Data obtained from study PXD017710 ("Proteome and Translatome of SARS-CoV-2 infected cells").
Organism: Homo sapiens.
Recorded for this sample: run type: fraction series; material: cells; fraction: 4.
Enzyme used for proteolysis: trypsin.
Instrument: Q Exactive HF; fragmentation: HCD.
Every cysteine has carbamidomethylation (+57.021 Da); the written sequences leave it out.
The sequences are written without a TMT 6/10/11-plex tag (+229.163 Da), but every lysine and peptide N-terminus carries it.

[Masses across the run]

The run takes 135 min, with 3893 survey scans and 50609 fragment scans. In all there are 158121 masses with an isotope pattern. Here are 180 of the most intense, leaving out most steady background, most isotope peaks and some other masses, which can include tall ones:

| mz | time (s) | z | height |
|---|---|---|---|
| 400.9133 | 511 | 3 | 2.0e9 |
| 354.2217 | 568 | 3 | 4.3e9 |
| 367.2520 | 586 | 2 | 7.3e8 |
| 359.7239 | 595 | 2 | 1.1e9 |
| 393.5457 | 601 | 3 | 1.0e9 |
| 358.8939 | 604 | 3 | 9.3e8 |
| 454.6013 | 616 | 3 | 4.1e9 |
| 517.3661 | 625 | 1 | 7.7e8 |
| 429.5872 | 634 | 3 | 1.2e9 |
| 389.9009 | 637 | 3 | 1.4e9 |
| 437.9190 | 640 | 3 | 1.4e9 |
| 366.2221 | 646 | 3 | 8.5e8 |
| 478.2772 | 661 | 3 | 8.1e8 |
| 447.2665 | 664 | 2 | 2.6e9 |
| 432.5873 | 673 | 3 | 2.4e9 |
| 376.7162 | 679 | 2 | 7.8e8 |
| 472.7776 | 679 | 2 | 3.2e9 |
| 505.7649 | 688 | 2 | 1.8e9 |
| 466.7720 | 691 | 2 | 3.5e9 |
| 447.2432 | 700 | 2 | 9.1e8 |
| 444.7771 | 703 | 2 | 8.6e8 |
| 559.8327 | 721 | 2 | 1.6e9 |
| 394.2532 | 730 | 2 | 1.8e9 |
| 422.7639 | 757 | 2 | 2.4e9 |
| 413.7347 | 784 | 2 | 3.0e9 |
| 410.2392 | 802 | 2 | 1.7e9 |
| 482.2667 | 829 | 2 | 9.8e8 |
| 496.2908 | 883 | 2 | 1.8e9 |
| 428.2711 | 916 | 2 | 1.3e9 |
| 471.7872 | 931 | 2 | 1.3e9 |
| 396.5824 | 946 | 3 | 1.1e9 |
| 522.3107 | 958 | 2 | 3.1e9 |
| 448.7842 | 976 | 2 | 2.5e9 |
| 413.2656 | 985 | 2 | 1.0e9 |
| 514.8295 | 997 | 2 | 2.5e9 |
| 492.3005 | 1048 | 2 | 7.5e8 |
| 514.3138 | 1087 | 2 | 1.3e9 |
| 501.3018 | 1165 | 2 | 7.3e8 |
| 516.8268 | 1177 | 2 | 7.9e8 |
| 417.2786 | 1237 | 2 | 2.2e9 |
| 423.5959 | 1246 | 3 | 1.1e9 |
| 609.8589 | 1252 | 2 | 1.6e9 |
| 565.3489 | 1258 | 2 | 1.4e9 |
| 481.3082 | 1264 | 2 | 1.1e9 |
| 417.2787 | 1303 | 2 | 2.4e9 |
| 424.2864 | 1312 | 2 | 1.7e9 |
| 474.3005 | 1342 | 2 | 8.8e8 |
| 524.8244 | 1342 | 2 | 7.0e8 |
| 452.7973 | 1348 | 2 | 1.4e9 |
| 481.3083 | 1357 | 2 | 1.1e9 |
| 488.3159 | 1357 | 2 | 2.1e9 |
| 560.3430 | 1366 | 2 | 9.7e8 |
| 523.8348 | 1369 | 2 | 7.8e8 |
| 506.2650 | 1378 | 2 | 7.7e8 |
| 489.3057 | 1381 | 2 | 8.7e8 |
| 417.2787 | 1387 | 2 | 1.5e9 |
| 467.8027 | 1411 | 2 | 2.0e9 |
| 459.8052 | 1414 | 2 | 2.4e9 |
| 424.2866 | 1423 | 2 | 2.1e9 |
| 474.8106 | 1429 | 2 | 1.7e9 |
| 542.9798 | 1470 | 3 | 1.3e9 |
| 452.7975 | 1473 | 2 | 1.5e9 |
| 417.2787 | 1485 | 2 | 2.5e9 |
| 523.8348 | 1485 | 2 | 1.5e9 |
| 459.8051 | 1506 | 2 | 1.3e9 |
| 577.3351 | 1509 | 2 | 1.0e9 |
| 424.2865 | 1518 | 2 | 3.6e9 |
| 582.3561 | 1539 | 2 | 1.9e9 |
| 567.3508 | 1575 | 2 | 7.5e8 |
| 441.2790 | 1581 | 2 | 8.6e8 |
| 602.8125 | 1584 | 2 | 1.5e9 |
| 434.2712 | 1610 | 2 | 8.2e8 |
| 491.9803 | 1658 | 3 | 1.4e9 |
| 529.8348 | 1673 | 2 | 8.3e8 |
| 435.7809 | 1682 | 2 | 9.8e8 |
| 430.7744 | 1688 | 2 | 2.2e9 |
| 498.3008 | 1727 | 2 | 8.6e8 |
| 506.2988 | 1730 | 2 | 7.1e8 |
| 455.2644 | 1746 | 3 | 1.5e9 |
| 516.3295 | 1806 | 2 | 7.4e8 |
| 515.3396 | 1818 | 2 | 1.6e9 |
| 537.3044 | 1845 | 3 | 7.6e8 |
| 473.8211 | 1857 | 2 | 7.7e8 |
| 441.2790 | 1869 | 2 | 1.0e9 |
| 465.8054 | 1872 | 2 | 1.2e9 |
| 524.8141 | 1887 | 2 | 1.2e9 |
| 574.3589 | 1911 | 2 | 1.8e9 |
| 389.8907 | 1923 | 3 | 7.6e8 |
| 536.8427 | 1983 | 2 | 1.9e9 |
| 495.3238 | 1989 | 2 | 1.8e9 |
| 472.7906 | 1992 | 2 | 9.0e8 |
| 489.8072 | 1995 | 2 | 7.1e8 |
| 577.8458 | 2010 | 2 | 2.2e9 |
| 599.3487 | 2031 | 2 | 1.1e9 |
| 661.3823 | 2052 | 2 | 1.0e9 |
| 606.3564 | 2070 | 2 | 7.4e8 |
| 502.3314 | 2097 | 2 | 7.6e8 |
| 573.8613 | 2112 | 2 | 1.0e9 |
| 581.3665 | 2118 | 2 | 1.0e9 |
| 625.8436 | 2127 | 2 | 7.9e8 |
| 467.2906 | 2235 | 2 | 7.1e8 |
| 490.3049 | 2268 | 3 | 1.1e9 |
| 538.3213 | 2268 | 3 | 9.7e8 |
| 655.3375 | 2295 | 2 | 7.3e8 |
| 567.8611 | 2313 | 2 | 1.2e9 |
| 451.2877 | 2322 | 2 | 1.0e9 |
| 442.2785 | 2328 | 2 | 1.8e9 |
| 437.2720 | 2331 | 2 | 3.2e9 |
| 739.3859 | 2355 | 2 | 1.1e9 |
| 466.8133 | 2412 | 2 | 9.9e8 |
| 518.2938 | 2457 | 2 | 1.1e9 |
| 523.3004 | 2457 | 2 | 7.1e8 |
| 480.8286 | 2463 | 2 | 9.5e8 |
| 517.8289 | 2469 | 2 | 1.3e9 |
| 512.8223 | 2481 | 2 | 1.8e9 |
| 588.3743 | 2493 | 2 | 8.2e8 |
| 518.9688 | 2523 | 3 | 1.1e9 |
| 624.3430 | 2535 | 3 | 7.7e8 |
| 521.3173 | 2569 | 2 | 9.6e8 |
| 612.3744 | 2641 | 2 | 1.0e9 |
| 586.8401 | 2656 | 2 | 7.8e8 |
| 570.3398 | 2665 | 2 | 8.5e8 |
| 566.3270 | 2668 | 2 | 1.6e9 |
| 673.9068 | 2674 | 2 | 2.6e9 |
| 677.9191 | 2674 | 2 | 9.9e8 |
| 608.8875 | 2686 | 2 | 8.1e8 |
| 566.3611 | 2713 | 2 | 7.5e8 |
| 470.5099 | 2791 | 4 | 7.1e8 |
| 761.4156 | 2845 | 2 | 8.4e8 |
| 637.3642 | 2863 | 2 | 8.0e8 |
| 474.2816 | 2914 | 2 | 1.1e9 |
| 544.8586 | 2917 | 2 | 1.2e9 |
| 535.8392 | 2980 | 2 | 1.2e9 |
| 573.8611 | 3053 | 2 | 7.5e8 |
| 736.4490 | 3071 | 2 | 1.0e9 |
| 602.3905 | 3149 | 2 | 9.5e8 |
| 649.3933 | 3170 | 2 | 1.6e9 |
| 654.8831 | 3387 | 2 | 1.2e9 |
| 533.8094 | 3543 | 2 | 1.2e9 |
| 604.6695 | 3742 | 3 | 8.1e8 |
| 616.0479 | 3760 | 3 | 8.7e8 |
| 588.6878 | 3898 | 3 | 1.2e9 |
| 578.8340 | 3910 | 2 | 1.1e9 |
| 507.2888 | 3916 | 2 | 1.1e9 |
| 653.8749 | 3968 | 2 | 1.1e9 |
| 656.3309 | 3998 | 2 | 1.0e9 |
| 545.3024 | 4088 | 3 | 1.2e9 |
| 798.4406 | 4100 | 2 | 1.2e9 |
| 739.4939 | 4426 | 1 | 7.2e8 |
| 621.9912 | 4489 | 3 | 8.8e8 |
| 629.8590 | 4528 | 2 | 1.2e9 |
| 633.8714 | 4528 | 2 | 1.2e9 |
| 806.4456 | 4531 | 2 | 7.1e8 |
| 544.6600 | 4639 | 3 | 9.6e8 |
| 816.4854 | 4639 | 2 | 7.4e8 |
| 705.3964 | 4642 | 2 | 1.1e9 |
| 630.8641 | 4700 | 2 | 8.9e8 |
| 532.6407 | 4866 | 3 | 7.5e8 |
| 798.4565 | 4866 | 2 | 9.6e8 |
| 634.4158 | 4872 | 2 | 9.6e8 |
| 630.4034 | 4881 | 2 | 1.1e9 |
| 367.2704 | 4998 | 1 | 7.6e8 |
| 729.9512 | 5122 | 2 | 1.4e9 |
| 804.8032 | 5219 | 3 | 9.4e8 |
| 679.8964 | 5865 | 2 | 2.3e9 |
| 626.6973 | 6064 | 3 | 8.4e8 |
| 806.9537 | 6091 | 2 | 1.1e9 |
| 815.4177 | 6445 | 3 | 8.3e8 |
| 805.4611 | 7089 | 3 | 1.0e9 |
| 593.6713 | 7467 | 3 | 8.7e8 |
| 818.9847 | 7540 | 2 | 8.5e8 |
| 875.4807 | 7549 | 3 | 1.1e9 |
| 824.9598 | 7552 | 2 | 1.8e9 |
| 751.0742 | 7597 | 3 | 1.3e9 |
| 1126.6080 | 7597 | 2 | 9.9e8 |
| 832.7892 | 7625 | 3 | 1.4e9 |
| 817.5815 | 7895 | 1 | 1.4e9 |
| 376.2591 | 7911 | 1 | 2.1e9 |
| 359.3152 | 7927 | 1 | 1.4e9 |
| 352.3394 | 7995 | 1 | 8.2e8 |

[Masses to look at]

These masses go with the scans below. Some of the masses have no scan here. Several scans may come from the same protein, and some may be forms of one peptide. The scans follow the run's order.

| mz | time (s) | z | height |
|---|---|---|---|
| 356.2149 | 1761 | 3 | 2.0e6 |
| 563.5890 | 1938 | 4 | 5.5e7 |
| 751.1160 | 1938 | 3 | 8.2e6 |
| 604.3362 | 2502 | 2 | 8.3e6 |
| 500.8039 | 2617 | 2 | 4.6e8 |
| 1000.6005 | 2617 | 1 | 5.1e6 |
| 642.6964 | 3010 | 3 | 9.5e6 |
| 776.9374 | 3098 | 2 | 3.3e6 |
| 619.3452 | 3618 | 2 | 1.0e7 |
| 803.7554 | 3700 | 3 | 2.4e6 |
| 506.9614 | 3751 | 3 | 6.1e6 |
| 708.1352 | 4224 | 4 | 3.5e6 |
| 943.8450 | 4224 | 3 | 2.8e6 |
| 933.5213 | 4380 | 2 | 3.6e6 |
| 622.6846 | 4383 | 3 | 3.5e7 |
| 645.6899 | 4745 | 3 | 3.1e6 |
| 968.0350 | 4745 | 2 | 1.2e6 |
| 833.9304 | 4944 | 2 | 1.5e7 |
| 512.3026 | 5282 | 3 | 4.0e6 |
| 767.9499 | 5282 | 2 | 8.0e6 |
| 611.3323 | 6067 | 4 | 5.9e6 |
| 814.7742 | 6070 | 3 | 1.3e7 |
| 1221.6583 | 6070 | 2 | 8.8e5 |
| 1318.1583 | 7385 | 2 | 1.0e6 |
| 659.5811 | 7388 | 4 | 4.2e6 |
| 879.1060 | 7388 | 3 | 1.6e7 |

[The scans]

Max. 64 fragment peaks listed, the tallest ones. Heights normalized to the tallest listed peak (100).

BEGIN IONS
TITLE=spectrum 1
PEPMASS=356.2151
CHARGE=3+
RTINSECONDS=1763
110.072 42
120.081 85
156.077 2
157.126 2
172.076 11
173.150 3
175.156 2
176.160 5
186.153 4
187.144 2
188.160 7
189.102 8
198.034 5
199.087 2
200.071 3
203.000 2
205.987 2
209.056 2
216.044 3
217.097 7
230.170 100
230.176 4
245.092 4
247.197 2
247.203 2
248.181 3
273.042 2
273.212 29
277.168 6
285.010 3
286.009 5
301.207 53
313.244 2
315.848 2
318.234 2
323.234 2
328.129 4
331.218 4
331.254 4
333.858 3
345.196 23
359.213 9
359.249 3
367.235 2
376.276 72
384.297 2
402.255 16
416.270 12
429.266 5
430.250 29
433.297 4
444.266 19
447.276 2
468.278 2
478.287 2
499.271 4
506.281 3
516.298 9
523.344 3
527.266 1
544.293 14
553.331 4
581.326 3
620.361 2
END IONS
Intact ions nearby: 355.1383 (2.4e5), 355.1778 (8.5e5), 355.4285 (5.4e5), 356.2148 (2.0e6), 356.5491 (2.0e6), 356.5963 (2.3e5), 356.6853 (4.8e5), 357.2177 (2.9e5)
Best hit: no reliable match

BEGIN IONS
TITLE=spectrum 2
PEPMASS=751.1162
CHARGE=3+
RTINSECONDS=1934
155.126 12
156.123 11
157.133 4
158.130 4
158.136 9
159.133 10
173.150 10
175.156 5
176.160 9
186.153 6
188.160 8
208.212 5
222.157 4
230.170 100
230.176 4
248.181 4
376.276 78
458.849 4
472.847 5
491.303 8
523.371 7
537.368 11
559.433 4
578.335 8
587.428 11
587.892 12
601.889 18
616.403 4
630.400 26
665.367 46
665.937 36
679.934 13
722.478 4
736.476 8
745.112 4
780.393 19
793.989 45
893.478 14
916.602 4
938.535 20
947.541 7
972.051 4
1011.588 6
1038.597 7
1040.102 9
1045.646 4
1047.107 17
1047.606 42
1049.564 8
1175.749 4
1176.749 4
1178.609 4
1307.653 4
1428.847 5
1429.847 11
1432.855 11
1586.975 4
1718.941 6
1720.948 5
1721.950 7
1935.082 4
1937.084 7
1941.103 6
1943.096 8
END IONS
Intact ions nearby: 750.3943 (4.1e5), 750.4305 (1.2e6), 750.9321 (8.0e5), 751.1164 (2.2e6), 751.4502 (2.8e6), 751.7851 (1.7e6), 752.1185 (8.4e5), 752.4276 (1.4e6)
Best hit: KKEEGVIDSSDK - confident, 99%
Protein: Eukaryotic translation initiation factor 5 (EIF5, P55010)
Assignments: 230.170 is whole tag, 376.276 is y(1), 472.847 is b(2)++, 491.303 is y(2), 537.368 is b(3)++, 559.433 is a(1), 578.335 is y(3), 587.428 is b(1), 601.889 is b(4)++, 630.400 is b(5)++, 665.367 is y(4), 679.934 is b(6)++, 736.476 is b(7)++, 745.112 is parent-H2O+++, 780.393 is y(5), 793.989 is b(8)++, 893.478 is y(6), 938.535 is b(11)++, 1049.564 is y(8), 1178.609 is y(9), 1307.653 is y(10), 1586.975 is b(8)

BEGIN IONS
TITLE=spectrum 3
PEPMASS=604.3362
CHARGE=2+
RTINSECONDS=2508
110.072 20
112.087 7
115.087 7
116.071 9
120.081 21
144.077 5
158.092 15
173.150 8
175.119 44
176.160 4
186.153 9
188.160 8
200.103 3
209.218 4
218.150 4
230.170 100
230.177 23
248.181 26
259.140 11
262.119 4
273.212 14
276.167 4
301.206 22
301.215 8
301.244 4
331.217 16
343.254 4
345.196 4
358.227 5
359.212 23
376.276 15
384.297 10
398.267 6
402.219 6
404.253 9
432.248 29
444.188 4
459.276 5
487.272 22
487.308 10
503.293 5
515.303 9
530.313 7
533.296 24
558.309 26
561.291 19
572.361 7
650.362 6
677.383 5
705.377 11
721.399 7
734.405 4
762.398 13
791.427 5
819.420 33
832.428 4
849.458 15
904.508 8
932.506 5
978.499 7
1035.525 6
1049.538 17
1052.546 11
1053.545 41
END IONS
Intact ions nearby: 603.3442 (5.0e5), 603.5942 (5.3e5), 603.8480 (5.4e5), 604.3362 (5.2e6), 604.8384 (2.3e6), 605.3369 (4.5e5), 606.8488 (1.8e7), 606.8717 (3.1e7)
Best hit: EQAFGGLTR - confident, 99%
Protein: RNA exonuclease 4 (REXO4, Q9GZR2)
Assignments: 112.087 is imm. R-NH3, 120.081 is imm. F, 158.092 is y(1)-NH3, 175.119 is y(1), 230.170 is whole tag, 259.140 is y(2)-NH3, 262.119 is internal FGG, 276.167 is y(2), 331.217 is a(1), 359.212 is b(1), 459.276 is a(2), 487.272 is b(2), 503.293 is y(5), 530.313 is a(3), 558.309 is b(3), 650.362 is y(6), 677.383 is a(4), 705.377 is b(4), 721.399 is y(7), 734.405 is a(5), 762.398 is b(5), 791.427 is a(6), 819.420 is b(6), 832.428 is y(8)-NH3, 849.458 is y(8), 904.508 is a(7), 932.506 is b(7)

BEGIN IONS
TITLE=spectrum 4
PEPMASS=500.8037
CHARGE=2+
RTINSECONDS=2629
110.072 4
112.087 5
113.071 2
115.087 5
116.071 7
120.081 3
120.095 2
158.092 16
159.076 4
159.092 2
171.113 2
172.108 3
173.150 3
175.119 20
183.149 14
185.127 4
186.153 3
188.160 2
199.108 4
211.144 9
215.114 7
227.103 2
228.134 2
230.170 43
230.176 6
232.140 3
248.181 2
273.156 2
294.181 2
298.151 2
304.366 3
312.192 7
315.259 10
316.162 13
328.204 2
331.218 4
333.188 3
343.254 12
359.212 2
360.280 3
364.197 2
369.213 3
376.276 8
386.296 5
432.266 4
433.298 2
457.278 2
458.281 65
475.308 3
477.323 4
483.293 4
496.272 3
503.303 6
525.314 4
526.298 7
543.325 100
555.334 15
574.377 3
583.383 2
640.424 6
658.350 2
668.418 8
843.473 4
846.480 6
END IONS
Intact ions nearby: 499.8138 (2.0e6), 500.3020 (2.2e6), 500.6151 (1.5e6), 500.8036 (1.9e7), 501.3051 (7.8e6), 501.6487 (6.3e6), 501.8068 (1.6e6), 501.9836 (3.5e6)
Best hit: LDPITGR - confident, 99%
Protein: Heterogeneous nuclear ribonucleoprotein D0 (HNRNPD, Q14103)
Assignments: 112.087 is imm. R-NH3, 158.092 is y(1)-NH3, 159.076 is internal TG, 175.119 is y(1), 183.149 is internal PI-CO, 211.144 is internal PI, 215.114 is y(2)-NH3, 230.170 is whole tag, 232.140 is y(2), 294.181 is internal PIT-H2O, 312.192 is internal PIT, 315.259 is a(1), 316.162 is y(3)-NH3, 333.188 is y(3), 343.254 is b(1), 369.213 is internal PITG, 458.281 is b(2), 525.314 is y(5)-H2O, 526.298 is y(5)-NH3, 543.325 is y(5), 555.334 is b(3), 640.424 is a(4), 658.350 is y(6), 668.418 is b(4)

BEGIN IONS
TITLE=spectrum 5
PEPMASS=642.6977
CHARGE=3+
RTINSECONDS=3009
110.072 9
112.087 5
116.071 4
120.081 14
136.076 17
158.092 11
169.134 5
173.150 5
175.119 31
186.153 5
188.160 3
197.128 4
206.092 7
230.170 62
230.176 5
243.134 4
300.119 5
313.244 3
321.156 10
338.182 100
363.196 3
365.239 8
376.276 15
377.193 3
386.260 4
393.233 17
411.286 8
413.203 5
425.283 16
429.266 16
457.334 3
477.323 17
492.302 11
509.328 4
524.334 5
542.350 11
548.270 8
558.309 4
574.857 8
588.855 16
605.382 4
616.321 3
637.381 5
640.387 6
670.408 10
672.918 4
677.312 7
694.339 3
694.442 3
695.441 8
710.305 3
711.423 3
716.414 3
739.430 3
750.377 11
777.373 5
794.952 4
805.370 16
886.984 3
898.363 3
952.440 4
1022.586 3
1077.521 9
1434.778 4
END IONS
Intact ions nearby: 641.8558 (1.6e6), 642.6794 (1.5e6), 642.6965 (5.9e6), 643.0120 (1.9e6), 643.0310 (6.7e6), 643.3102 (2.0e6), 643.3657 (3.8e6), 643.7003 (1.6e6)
Best hit: YVKPTEPVTDYR - confident, 99%
Protein: RNA exonuclease 4 (REXO4, Q9GZR2)
Assignments: 112.087 is imm. R-NH3, 136.076 is imm. Y, 158.092 is y(1)-NH3, 169.134 is internal PV-CO, 175.119 is y(1), 197.128 is internal PV, 230.170 is whole tag, 321.156 is y(2)-NH3, 338.182 is y(2), 365.239 is a(1), 393.233 is b(1), 413.203 is internal PVTD, 425.283 is b(3)++, 457.334 is internal VK, 492.302 is b(2), 524.334 is b(5)++, 588.855 is b(6)++, 637.381 is b(7)++, 750.377 is y(6), 794.952 is b(10)++, 1077.521 is y(9), 1434.778 is y(10)
Probably mixed in: AGALQCSPSDAYTK/3 at m/z 643.01, with 376.276 is y(1), 429.266 is b(3), 477.323 is y(2), 542.350 is b(4), 640.387 is y(3), 670.408 is b(5), 711.423 is y(4)

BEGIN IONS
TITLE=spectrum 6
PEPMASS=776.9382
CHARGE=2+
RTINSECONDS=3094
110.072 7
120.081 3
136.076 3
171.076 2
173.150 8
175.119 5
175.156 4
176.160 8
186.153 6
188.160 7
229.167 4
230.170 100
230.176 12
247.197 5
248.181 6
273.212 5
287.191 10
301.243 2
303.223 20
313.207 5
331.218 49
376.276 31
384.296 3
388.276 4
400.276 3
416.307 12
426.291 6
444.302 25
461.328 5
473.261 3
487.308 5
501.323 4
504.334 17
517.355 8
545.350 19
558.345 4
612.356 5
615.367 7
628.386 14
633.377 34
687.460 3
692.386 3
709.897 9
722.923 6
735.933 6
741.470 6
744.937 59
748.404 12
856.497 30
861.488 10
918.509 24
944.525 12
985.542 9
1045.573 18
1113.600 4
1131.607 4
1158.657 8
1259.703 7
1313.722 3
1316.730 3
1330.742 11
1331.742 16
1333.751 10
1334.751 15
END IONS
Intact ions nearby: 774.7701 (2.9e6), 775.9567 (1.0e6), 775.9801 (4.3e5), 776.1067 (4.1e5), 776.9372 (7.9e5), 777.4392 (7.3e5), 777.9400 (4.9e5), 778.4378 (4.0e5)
Best hit: TITM[+15.9949]LDEQK - confident, 99%
Protein: Synaptosomal-associated protein 23 (SNAP23, O00161)
Assignments: 230.170 is whole tag, 303.223 is a(1), 331.218 is b(1), 376.276 is y(1), 416.307 is a(2), 426.291 is b(2)-H2O, 444.302 is b(2), 487.308 is y(2)-NH3, 504.334 is y(2), 517.355 is a(3), 545.350 is b(3), 615.367 is y(3)-H2O, 628.386 is b(4)-CH4SO, 633.377 is y(3), 692.386 is b(4), 741.470 is b(5)-CH4SO, 744.937 is parent-CH4SO++, 748.404 is y(4), 856.497 is b(6)-CH4SO, 861.488 is y(5), 944.525 is y(6)-CH4SO, 985.542 is b(7)-CH4SO, 1045.573 is y(7)-CH4SO, 1113.600 is b(8)-CH4SO, 1158.657 is y(8)-CH4SO

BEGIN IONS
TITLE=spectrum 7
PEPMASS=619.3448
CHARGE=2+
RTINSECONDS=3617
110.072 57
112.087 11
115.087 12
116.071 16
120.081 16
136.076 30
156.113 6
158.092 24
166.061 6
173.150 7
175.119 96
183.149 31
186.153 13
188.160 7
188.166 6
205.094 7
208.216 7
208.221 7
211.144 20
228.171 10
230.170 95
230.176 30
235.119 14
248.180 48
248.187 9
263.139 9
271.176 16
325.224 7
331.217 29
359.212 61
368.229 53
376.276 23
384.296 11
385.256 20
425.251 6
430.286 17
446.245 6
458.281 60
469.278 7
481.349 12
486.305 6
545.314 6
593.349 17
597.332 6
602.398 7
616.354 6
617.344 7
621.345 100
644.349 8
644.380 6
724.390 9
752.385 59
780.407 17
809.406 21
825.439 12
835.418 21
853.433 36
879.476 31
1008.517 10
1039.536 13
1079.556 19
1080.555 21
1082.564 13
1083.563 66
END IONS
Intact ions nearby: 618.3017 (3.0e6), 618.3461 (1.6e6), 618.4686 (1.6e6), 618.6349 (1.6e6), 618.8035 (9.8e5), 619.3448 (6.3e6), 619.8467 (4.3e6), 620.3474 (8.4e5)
Best hit: EVYMTPLR - confident, 99%
Protein: Condensin complex subunit 3 (NCAPG, Q9BPX3)
Assignments: 112.087 is imm. R-NH3, 136.076 is imm. Y, 158.092 is y(1)-NH3, 175.119 is y(1), 183.149 is internal PL-CO, 211.144 is internal PL, 230.170 is whole tag, 263.139 is internal VY, 271.176 is y(2)-NH3, 331.217 is a(1), 359.212 is b(1), 368.229 is y(3)-NH3, 385.256 is y(3), 430.286 is a(2), 458.281 is b(2), 469.278 is y(4)-NH3, 486.305 is y(4), 593.349 is a(3), 617.344 is y(5), 621.345 is b(3), 724.390 is a(4), 752.385 is b(4), 780.407 is y(6), 825.439 is a(5), 835.418 is b(5)-H2O, 853.433 is b(5), 879.476 is y(7)

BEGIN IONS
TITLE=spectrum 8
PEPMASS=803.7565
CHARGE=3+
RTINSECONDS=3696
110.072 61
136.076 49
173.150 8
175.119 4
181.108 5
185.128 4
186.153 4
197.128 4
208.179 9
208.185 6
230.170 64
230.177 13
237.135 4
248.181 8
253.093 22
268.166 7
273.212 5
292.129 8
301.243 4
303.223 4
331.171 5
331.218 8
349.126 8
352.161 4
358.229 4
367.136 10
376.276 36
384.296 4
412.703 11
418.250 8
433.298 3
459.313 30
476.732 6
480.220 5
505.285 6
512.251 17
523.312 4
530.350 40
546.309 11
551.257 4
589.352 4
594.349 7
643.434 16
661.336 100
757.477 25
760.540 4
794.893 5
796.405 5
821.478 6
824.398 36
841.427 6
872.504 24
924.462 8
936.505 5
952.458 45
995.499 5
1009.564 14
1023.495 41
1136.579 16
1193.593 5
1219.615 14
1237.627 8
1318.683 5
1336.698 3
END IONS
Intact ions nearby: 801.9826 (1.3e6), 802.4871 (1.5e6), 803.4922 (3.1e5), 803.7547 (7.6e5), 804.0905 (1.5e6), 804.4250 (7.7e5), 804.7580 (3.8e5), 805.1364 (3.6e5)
Best hit: TSQDYQALTVHDNLAM[+15.9949]K - confident, 99%
Protein: Condensin complex subunit 3 (NCAPG, Q9BPX3)
Assignments: 110.072 is imm. H, 136.076 is imm. Y, 185.128 is internal AL, 230.170 is whole tag, 237.135 is internal VH, 253.093 is internal HD, 292.129 is internal YQ, 303.223 is a(1), 331.218 is b(1), 352.161 is internal VHD, 367.136 is internal HDN, 376.276 is y(1), 418.250 is b(2), 459.313 is y(2)-CH4SO, 480.220 is internal HDNL, 523.312 is y(2), 530.350 is y(3)-CH4SO, 546.309 is b(3), 594.349 is y(3), 643.434 is y(4)-CH4SO, 661.336 is b(4), 757.477 is y(5)-CH4SO, 794.893 is b(12)++, 796.405 is a(5), 821.478 is y(5), 824.398 is b(5), 872.504 is y(6)-CH4SO, 924.462 is a(6), 936.505 is y(6), 952.458 is b(6), 995.499 is a(7), 1009.564 is y(7)-CH4SO, 1023.495 is b(7), 1136.579 is b(8), 1219.615 is b(9)-H2O, 1237.627 is b(9), 1318.683 is b(10)-H2O, 1336.698 is b(10)

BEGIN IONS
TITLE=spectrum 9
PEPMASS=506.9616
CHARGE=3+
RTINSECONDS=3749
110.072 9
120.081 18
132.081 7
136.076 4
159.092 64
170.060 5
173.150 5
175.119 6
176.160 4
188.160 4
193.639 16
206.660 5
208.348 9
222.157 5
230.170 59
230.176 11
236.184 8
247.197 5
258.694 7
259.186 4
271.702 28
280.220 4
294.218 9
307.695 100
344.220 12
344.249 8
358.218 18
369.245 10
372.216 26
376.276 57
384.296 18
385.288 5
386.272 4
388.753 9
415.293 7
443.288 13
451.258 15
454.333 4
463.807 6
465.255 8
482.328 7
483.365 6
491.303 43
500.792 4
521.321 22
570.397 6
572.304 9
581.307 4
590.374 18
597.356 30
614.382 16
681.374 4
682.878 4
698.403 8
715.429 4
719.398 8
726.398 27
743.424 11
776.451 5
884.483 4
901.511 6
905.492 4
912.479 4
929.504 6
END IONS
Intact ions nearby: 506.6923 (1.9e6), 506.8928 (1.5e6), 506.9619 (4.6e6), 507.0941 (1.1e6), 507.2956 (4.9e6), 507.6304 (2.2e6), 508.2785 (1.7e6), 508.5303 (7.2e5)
Best hit: RLDEWVDK - confident, 99%
Protein: Histone acetyltransferase KAT8 (KAT8, Q9H7Z6)
Assignments: 159.092 is imm. W, 193.639 is b(1)++, 230.170 is whole tag, 307.695 is b(3)++, 372.216 is b(4)++, 376.276 is y(1), 386.272 is b(1), 465.255 is b(5)++, 482.328 is b(2)-NH3, 491.303 is y(2), 572.304 is b(7)++, 590.374 is y(3), 597.356 is b(3)-NH3, 614.382 is b(3), 715.429 is a(4), 726.398 is b(4)-NH3, 743.424 is b(4), 776.451 is y(4), 901.511 is a(5), 905.492 is y(5), 912.479 is b(5)-NH3, 929.504 is b(5)

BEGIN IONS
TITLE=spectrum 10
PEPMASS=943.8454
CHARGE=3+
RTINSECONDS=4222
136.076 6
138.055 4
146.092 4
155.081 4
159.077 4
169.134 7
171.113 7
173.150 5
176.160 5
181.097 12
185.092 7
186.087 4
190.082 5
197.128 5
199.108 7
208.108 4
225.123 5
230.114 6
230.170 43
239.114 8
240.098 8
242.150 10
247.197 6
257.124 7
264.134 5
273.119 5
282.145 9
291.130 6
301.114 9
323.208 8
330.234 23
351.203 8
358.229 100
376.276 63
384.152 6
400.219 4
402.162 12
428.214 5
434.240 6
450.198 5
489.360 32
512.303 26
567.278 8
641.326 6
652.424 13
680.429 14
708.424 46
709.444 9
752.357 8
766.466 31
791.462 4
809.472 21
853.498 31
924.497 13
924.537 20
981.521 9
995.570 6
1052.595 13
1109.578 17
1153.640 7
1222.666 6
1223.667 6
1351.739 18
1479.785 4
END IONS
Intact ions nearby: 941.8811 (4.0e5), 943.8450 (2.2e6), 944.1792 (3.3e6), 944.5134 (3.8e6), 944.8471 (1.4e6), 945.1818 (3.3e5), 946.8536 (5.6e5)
Best hit: QPGPVTN[+0.9840]GQLQQPTTGAASGGYIK - confident, 99%
Protein: Synaptosomal-associated protein 23 (SNAP23, O00161)
Assignments: 136.076 is imm. Y, 155.081 is internal PG, 159.077 is internal TG, 169.134 is internal PV-CO, 171.113 is internal PT-CO, 181.097 is internal PT-H2O, 186.087 is internal GQ, 197.128 is internal PV, 199.108 is internal PT, 230.114 is internal TGA, 230.170 is whole tag, 242.150 is internal QL, 257.124 is internal QQ, 273.119 is internal ASGG, 301.114 is internal N[+0.9840]GQ, 330.234 is a(1), 351.203 is internal PGPV, 358.229 is b(1), 376.276 is y(1), 402.162 is internal TN[+0.9840]GQ, 428.214 is internal QPTT, 489.360 is y(2), 512.303 is b(3), 567.278 is internal PGPVTN[+0.9840], 652.424 is y(3), 680.429 is a(5), 708.424 is b(5), 709.444 is y(4), 766.466 is y(5), 791.462 is b(6)-H2O, 809.472 is b(6), 853.498 is y(6), 924.497 is b(7), 924.537 is y(7), 981.521 is b(8), 995.570 is y(8), 1052.595 is y(9), 1109.578 is b(9), 1153.640 is y(10), 1222.666 is b(10), 1223.667 is b(10) isotope, 1351.739 is y(12)

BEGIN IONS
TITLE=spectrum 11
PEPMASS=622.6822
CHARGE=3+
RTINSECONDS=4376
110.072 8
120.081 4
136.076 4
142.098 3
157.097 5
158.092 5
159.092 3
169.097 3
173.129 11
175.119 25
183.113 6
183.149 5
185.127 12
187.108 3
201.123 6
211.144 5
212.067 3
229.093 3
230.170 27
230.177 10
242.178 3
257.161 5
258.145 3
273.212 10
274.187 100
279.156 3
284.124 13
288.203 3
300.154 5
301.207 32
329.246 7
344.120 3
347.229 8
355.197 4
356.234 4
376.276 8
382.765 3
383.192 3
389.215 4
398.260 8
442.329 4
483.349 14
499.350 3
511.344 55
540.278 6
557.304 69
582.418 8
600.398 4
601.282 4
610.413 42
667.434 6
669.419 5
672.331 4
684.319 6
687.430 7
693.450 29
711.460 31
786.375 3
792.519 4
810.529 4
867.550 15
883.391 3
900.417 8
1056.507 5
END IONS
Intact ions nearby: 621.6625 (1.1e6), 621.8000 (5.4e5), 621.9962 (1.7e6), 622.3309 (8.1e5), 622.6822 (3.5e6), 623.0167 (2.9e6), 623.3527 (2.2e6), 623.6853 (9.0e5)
Best hit: APIVTVGVNNDPADVR - confident, 99%
Protein: Condensin complex subunit 3 (NCAPG, Q9BPX3)
Assignments: 157.097 is internal VG, 158.092 is y(1)-NH3, 169.097 is internal PA, 173.129 is internal VT-CO, 175.119 is y(1), 183.113 is internal VT-H2O, 183.149 is internal PI-CO, 201.123 is internal VT, 211.144 is internal PI, 229.093 is internal NN, 230.170 is whole tag, 257.161 is y(2)-NH3, 258.145 is internal TVG, 273.212 is a(1), 274.187 is y(2), 279.156 is y(5)++, 284.124 is internal DPA, 301.207 is b(1), 344.120 is internal NND, 383.192 is internal PADV, 389.215 is y(3), 398.260 is b(2), 483.349 is a(3), 511.344 is b(3), 540.278 is y(5)-NH3, 557.304 is y(5), 582.418 is a(4), 610.413 is b(4), 672.331 is y(6), 693.450 is b(5)-H2O, 711.460 is b(5), 786.375 is y(7), 792.519 is b(6)-H2O, 810.529 is b(6), 867.550 is b(7), 883.391 is y(8)-NH3, 900.417 is y(8), 1056.507 is y(10)

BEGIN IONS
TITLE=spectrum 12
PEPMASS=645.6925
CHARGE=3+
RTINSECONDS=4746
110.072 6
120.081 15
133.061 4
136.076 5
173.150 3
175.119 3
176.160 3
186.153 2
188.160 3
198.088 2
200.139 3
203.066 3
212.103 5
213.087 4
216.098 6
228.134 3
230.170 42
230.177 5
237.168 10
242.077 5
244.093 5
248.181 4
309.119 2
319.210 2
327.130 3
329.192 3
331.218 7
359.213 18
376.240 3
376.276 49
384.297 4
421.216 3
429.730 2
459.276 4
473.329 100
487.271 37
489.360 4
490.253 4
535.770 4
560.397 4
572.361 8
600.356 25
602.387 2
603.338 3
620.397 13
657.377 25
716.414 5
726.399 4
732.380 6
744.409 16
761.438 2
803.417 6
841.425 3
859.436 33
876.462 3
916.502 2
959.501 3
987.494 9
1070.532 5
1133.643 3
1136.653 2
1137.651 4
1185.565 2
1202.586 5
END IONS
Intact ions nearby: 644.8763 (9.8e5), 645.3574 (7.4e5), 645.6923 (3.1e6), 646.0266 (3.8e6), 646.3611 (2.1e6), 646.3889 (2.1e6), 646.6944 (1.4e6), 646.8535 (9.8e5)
Best hit: EQLGSDQTNLFPK - confident, 99%
Protein: Late secretory pathway protein AVL9 homolog (AVL9, Q8NBF6)
Assignments: 120.081 is imm. F, 198.088 is internal TN-H2O, 200.139 is internal NL-CO, 203.066 is internal SD, 216.098 is internal TN, 228.134 is internal NL, 230.170 is whole tag, 237.168 is y(2)++, 244.093 is internal DQ, 331.218 is a(1), 359.213 is b(1), 376.276 is y(1), 459.276 is a(2), 473.329 is y(2), 487.271 is b(2), 572.361 is a(3), 600.356 is b(3), 602.387 is y(3)-H2O, 620.397 is y(3), 657.377 is b(4), 716.414 is a(5), 726.399 is b(5)-H2O, 744.409 is b(5), 841.425 is b(6)-H2O, 859.436 is b(6), 959.501 is a(7), 987.494 is b(7), 1070.532 is b(8)-H2O, 1185.565 is b(9)-NH3, 1202.586 is b(9)

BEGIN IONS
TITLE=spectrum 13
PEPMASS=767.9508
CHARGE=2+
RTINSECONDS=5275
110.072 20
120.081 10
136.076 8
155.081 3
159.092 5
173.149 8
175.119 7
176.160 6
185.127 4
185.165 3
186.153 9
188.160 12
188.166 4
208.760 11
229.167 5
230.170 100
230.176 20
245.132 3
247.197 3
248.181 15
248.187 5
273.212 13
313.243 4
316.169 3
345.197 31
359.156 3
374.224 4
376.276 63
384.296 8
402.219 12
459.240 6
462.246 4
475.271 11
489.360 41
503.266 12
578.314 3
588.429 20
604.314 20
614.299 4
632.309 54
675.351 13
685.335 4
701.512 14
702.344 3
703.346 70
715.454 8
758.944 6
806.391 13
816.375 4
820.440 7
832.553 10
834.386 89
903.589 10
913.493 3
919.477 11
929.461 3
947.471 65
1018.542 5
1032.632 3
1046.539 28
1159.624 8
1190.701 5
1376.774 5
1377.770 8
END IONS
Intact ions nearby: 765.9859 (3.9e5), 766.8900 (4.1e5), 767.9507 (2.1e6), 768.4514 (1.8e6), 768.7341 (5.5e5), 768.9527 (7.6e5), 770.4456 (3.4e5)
Best hit: DGTEAMLVLK - confident, 99%
Protein: GPI-anchor transamidase component PIGU (PIGU, Q9H490)
Assignments: 230.170 is whole tag, 245.132 is internal ML, 316.169 is internal AML, 345.197 is b(1), 359.156 is internal GTEA, 374.224 is a(2), 376.276 is y(1), 402.219 is b(2), 475.271 is a(3), 489.360 is y(2), 503.266 is b(3), 588.429 is y(3), 604.314 is a(4), 614.299 is b(4)-H2O, 632.309 is b(4), 675.351 is a(5), 685.335 is b(5)-H2O, 701.512 is y(4), 703.346 is b(5), 758.944 is parent-H2O++, 806.391 is a(6), 816.375 is b(6)-H2O, 832.553 is y(5), 834.386 is b(6), 903.589 is y(6), 919.477 is a(7), 929.461 is b(7)-H2O, 947.471 is b(7), 1018.542 is a(8), 1032.632 is y(7), 1046.539 is b(8), 1159.624 is b(9), 1190.701 is y(9)

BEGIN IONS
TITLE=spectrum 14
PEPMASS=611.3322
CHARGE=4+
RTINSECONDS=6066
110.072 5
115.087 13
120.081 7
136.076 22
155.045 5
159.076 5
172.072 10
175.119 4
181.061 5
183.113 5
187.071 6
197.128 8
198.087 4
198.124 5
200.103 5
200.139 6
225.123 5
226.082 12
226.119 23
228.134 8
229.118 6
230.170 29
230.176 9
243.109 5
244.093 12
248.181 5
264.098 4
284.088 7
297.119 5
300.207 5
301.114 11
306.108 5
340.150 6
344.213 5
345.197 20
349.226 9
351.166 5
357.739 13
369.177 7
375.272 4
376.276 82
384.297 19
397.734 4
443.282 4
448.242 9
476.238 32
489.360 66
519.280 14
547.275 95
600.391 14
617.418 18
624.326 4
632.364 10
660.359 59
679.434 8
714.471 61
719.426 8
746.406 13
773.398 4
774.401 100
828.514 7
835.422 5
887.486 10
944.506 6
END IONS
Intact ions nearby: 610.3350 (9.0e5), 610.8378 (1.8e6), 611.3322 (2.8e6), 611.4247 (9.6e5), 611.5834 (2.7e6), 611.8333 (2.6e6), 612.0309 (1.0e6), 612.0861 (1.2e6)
Best hit: DMALNIGNEIDAQNPQIK - confident, 99%
Protein: Synaptosomal-associated protein 23 (SNAP23, O00161)
Assignments: 159.076 is internal DA-CO, 172.072 is internal GN, 187.071 is internal DA, 198.124 is internal PQ-CO, 200.103 is internal AQ, 200.139 is internal LN-CO, 226.082 is internal NE-H2O, 226.119 is internal PQ, 228.134 is internal LN, 229.118 is internal ID, 230.170 is whole tag, 243.109 is internal QN, 244.093 is internal NE, 301.114 is internal GNE, 345.197 is b(1), 349.226 is y(4)-NH3++, 357.739 is y(4)++, 376.276 is y(1), 448.242 is a(2), 476.238 is b(2), 489.360 is y(2), 519.280 is a(3), 547.275 is b(3), 600.391 is y(3)-NH3, 617.418 is y(3), 632.364 is a(4), 660.359 is b(4), 714.471 is y(4), 746.406 is a(5), 774.401 is b(5), 828.514 is y(5), 887.486 is b(6), 944.506 is b(7)

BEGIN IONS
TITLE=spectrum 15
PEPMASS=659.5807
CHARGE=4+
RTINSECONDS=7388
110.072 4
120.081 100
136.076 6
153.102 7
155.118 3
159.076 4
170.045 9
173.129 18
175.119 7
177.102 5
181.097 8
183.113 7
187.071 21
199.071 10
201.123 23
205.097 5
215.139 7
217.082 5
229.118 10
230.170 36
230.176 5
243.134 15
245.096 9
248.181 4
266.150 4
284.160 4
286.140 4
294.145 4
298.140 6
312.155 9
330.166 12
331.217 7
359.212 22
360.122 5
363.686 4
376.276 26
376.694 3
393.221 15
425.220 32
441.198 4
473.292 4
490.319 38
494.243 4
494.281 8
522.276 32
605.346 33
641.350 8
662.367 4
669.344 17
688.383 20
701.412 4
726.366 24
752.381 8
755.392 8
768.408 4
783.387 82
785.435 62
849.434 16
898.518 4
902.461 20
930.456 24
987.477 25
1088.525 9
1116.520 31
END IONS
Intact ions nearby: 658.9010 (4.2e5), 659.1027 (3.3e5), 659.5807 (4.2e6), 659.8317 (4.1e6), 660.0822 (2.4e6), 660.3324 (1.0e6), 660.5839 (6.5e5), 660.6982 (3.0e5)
Best hit: EYFGGFGEVESIELPM[+15.9949]DNK - confident, 99%
Protein: Heterogeneous nuclear ribonucleoprotein D0 (HNRNPD, Q14103)
Assignments: 120.081 is imm. F, 136.076 is imm. Y, 159.076 is internal GE-CO, 173.129 is internal SI-CO, 177.102 is internal FG-CO, 183.113 is internal SI-H2O, 187.071 is internal GE, 199.071 is internal ES-H2O, 201.123 is internal SI, 205.097 is internal FG, 215.139 is internal IE-CO, 217.082 is internal ES, 229.118 is internal EV, 230.170 is whole tag, 243.134 is internal IE, 245.096 is internal PM[+15.9949], 286.140 is internal GEV, 312.155 is internal ESI-H2O, 330.166 is internal ESI, 331.217 is a(1), 359.212 is b(1), 360.122 is internal PM[+15.9949]D, 376.276 is y(1), 376.694 is y(4)++, 393.221 is y(5)-CH4SO++, 425.220 is y(5)++, 473.292 is y(2)-NH3, 490.319 is y(2), 494.281 is a(2), 522.276 is b(2), 605.346 is y(3), 641.350 is a(3), 669.344 is b(3), 688.383 is y(4)-CH4SO, 726.366 is b(4), 752.381 is y(4), 755.392 is a(5), 783.387 is b(5), 785.435 is y(5)-CH4SO, 849.434 is y(5), 898.518 is y(6)-CH4SO, 902.461 is a(6), 930.456 is b(6), 987.477 is b(7), 1088.525 is a(8), 1116.520 is b(8)

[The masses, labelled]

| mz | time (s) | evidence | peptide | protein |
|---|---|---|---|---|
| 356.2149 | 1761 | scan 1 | unlabelled | - |
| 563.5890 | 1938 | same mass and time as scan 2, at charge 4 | KKEEGVIDSSDK | EIF5 |
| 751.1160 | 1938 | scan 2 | KKEEGVIDSSDK | EIF5 |
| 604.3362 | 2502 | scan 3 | EQAFGGLTR | REXO4 |
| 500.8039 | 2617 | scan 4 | LDPITGR | HNRNPD |
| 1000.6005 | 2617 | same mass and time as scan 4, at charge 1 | LDPITGR | HNRNPD |
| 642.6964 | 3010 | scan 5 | YVKPTEPVTDYR | REXO4 |
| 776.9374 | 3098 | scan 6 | TITM[+15.9949]LDEQK | SNAP23 |
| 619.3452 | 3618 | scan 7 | EVYMTPLR | NCAPG |
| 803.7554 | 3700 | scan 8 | TSQDYQALTVHDNLAM[+15.9949]K | NCAPG |
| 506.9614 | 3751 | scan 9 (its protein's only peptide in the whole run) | RLDEWVDK | KAT8 (rests on one peptide) |
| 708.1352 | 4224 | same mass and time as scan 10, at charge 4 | QPGPVTN[+0.9840]GQLQQPTTGAASGGYIK | SNAP23 |
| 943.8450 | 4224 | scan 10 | QPGPVTN[+0.9840]GQLQQPTTGAASGGYIK | SNAP23 |
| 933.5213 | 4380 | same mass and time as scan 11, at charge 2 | APIVTVGVNNDPADVR | NCAPG |
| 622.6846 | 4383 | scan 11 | APIVTVGVNNDPADVR | NCAPG |
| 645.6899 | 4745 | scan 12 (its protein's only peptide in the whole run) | EQLGSDQTNLFPK | AVL9 (rests on one peptide) |
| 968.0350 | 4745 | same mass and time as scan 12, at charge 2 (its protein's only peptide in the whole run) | EQLGSDQTNLFPK | AVL9 (rests on one peptide) |
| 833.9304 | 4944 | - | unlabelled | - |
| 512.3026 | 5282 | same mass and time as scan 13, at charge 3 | DGTEAMLVLK | PIGU |
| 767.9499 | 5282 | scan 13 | DGTEAMLVLK | PIGU |
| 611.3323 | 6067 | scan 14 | DMALNIGNEIDAQNPQIK | SNAP23 |
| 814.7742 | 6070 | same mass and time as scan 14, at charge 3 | DMALNIGNEIDAQNPQIK | SNAP23 |
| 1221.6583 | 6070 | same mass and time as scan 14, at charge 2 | DMALNIGNEIDAQNPQIK | SNAP23 |
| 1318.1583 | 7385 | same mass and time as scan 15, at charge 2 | EYFGGFGEVESIELPM[+15.9949]DNK | HNRNPD |
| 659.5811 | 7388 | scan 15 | EYFGGFGEVESIELPM[+15.9949]DNK | HNRNPD |
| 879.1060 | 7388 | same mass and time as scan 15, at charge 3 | EYFGGFGEVESIELPM[+15.9949]DNK | HNRNPD |

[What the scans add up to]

- Scans 3 and 5: 2 peptides of RNA exonuclease 4 (REXO4, Q9GZR2). These scans cover residues 234-242 and 279-290 of its 422 residues.
- Scans 4 and 15: 2 peptides of Heterogeneous nuclear ribonucleoprotein D0 (HNRNPD, Q14103). These scans cover residues 130-136 and 200-218 of its 355 residues.
- Scans 6, 10 and 14: 3 peptides of Synaptosomal-associated protein 23 (SNAP23, O00161). These scans cover residues 41-49, 118-141 and 168-185 of its 211 residues.
- Scans 7, 8 and 11: 3 peptides of Condensin complex subunit 3 (NCAPG, Q9BPX3). These scans cover residues 471-486, 817-833 and 927-934 of its 1015 residues.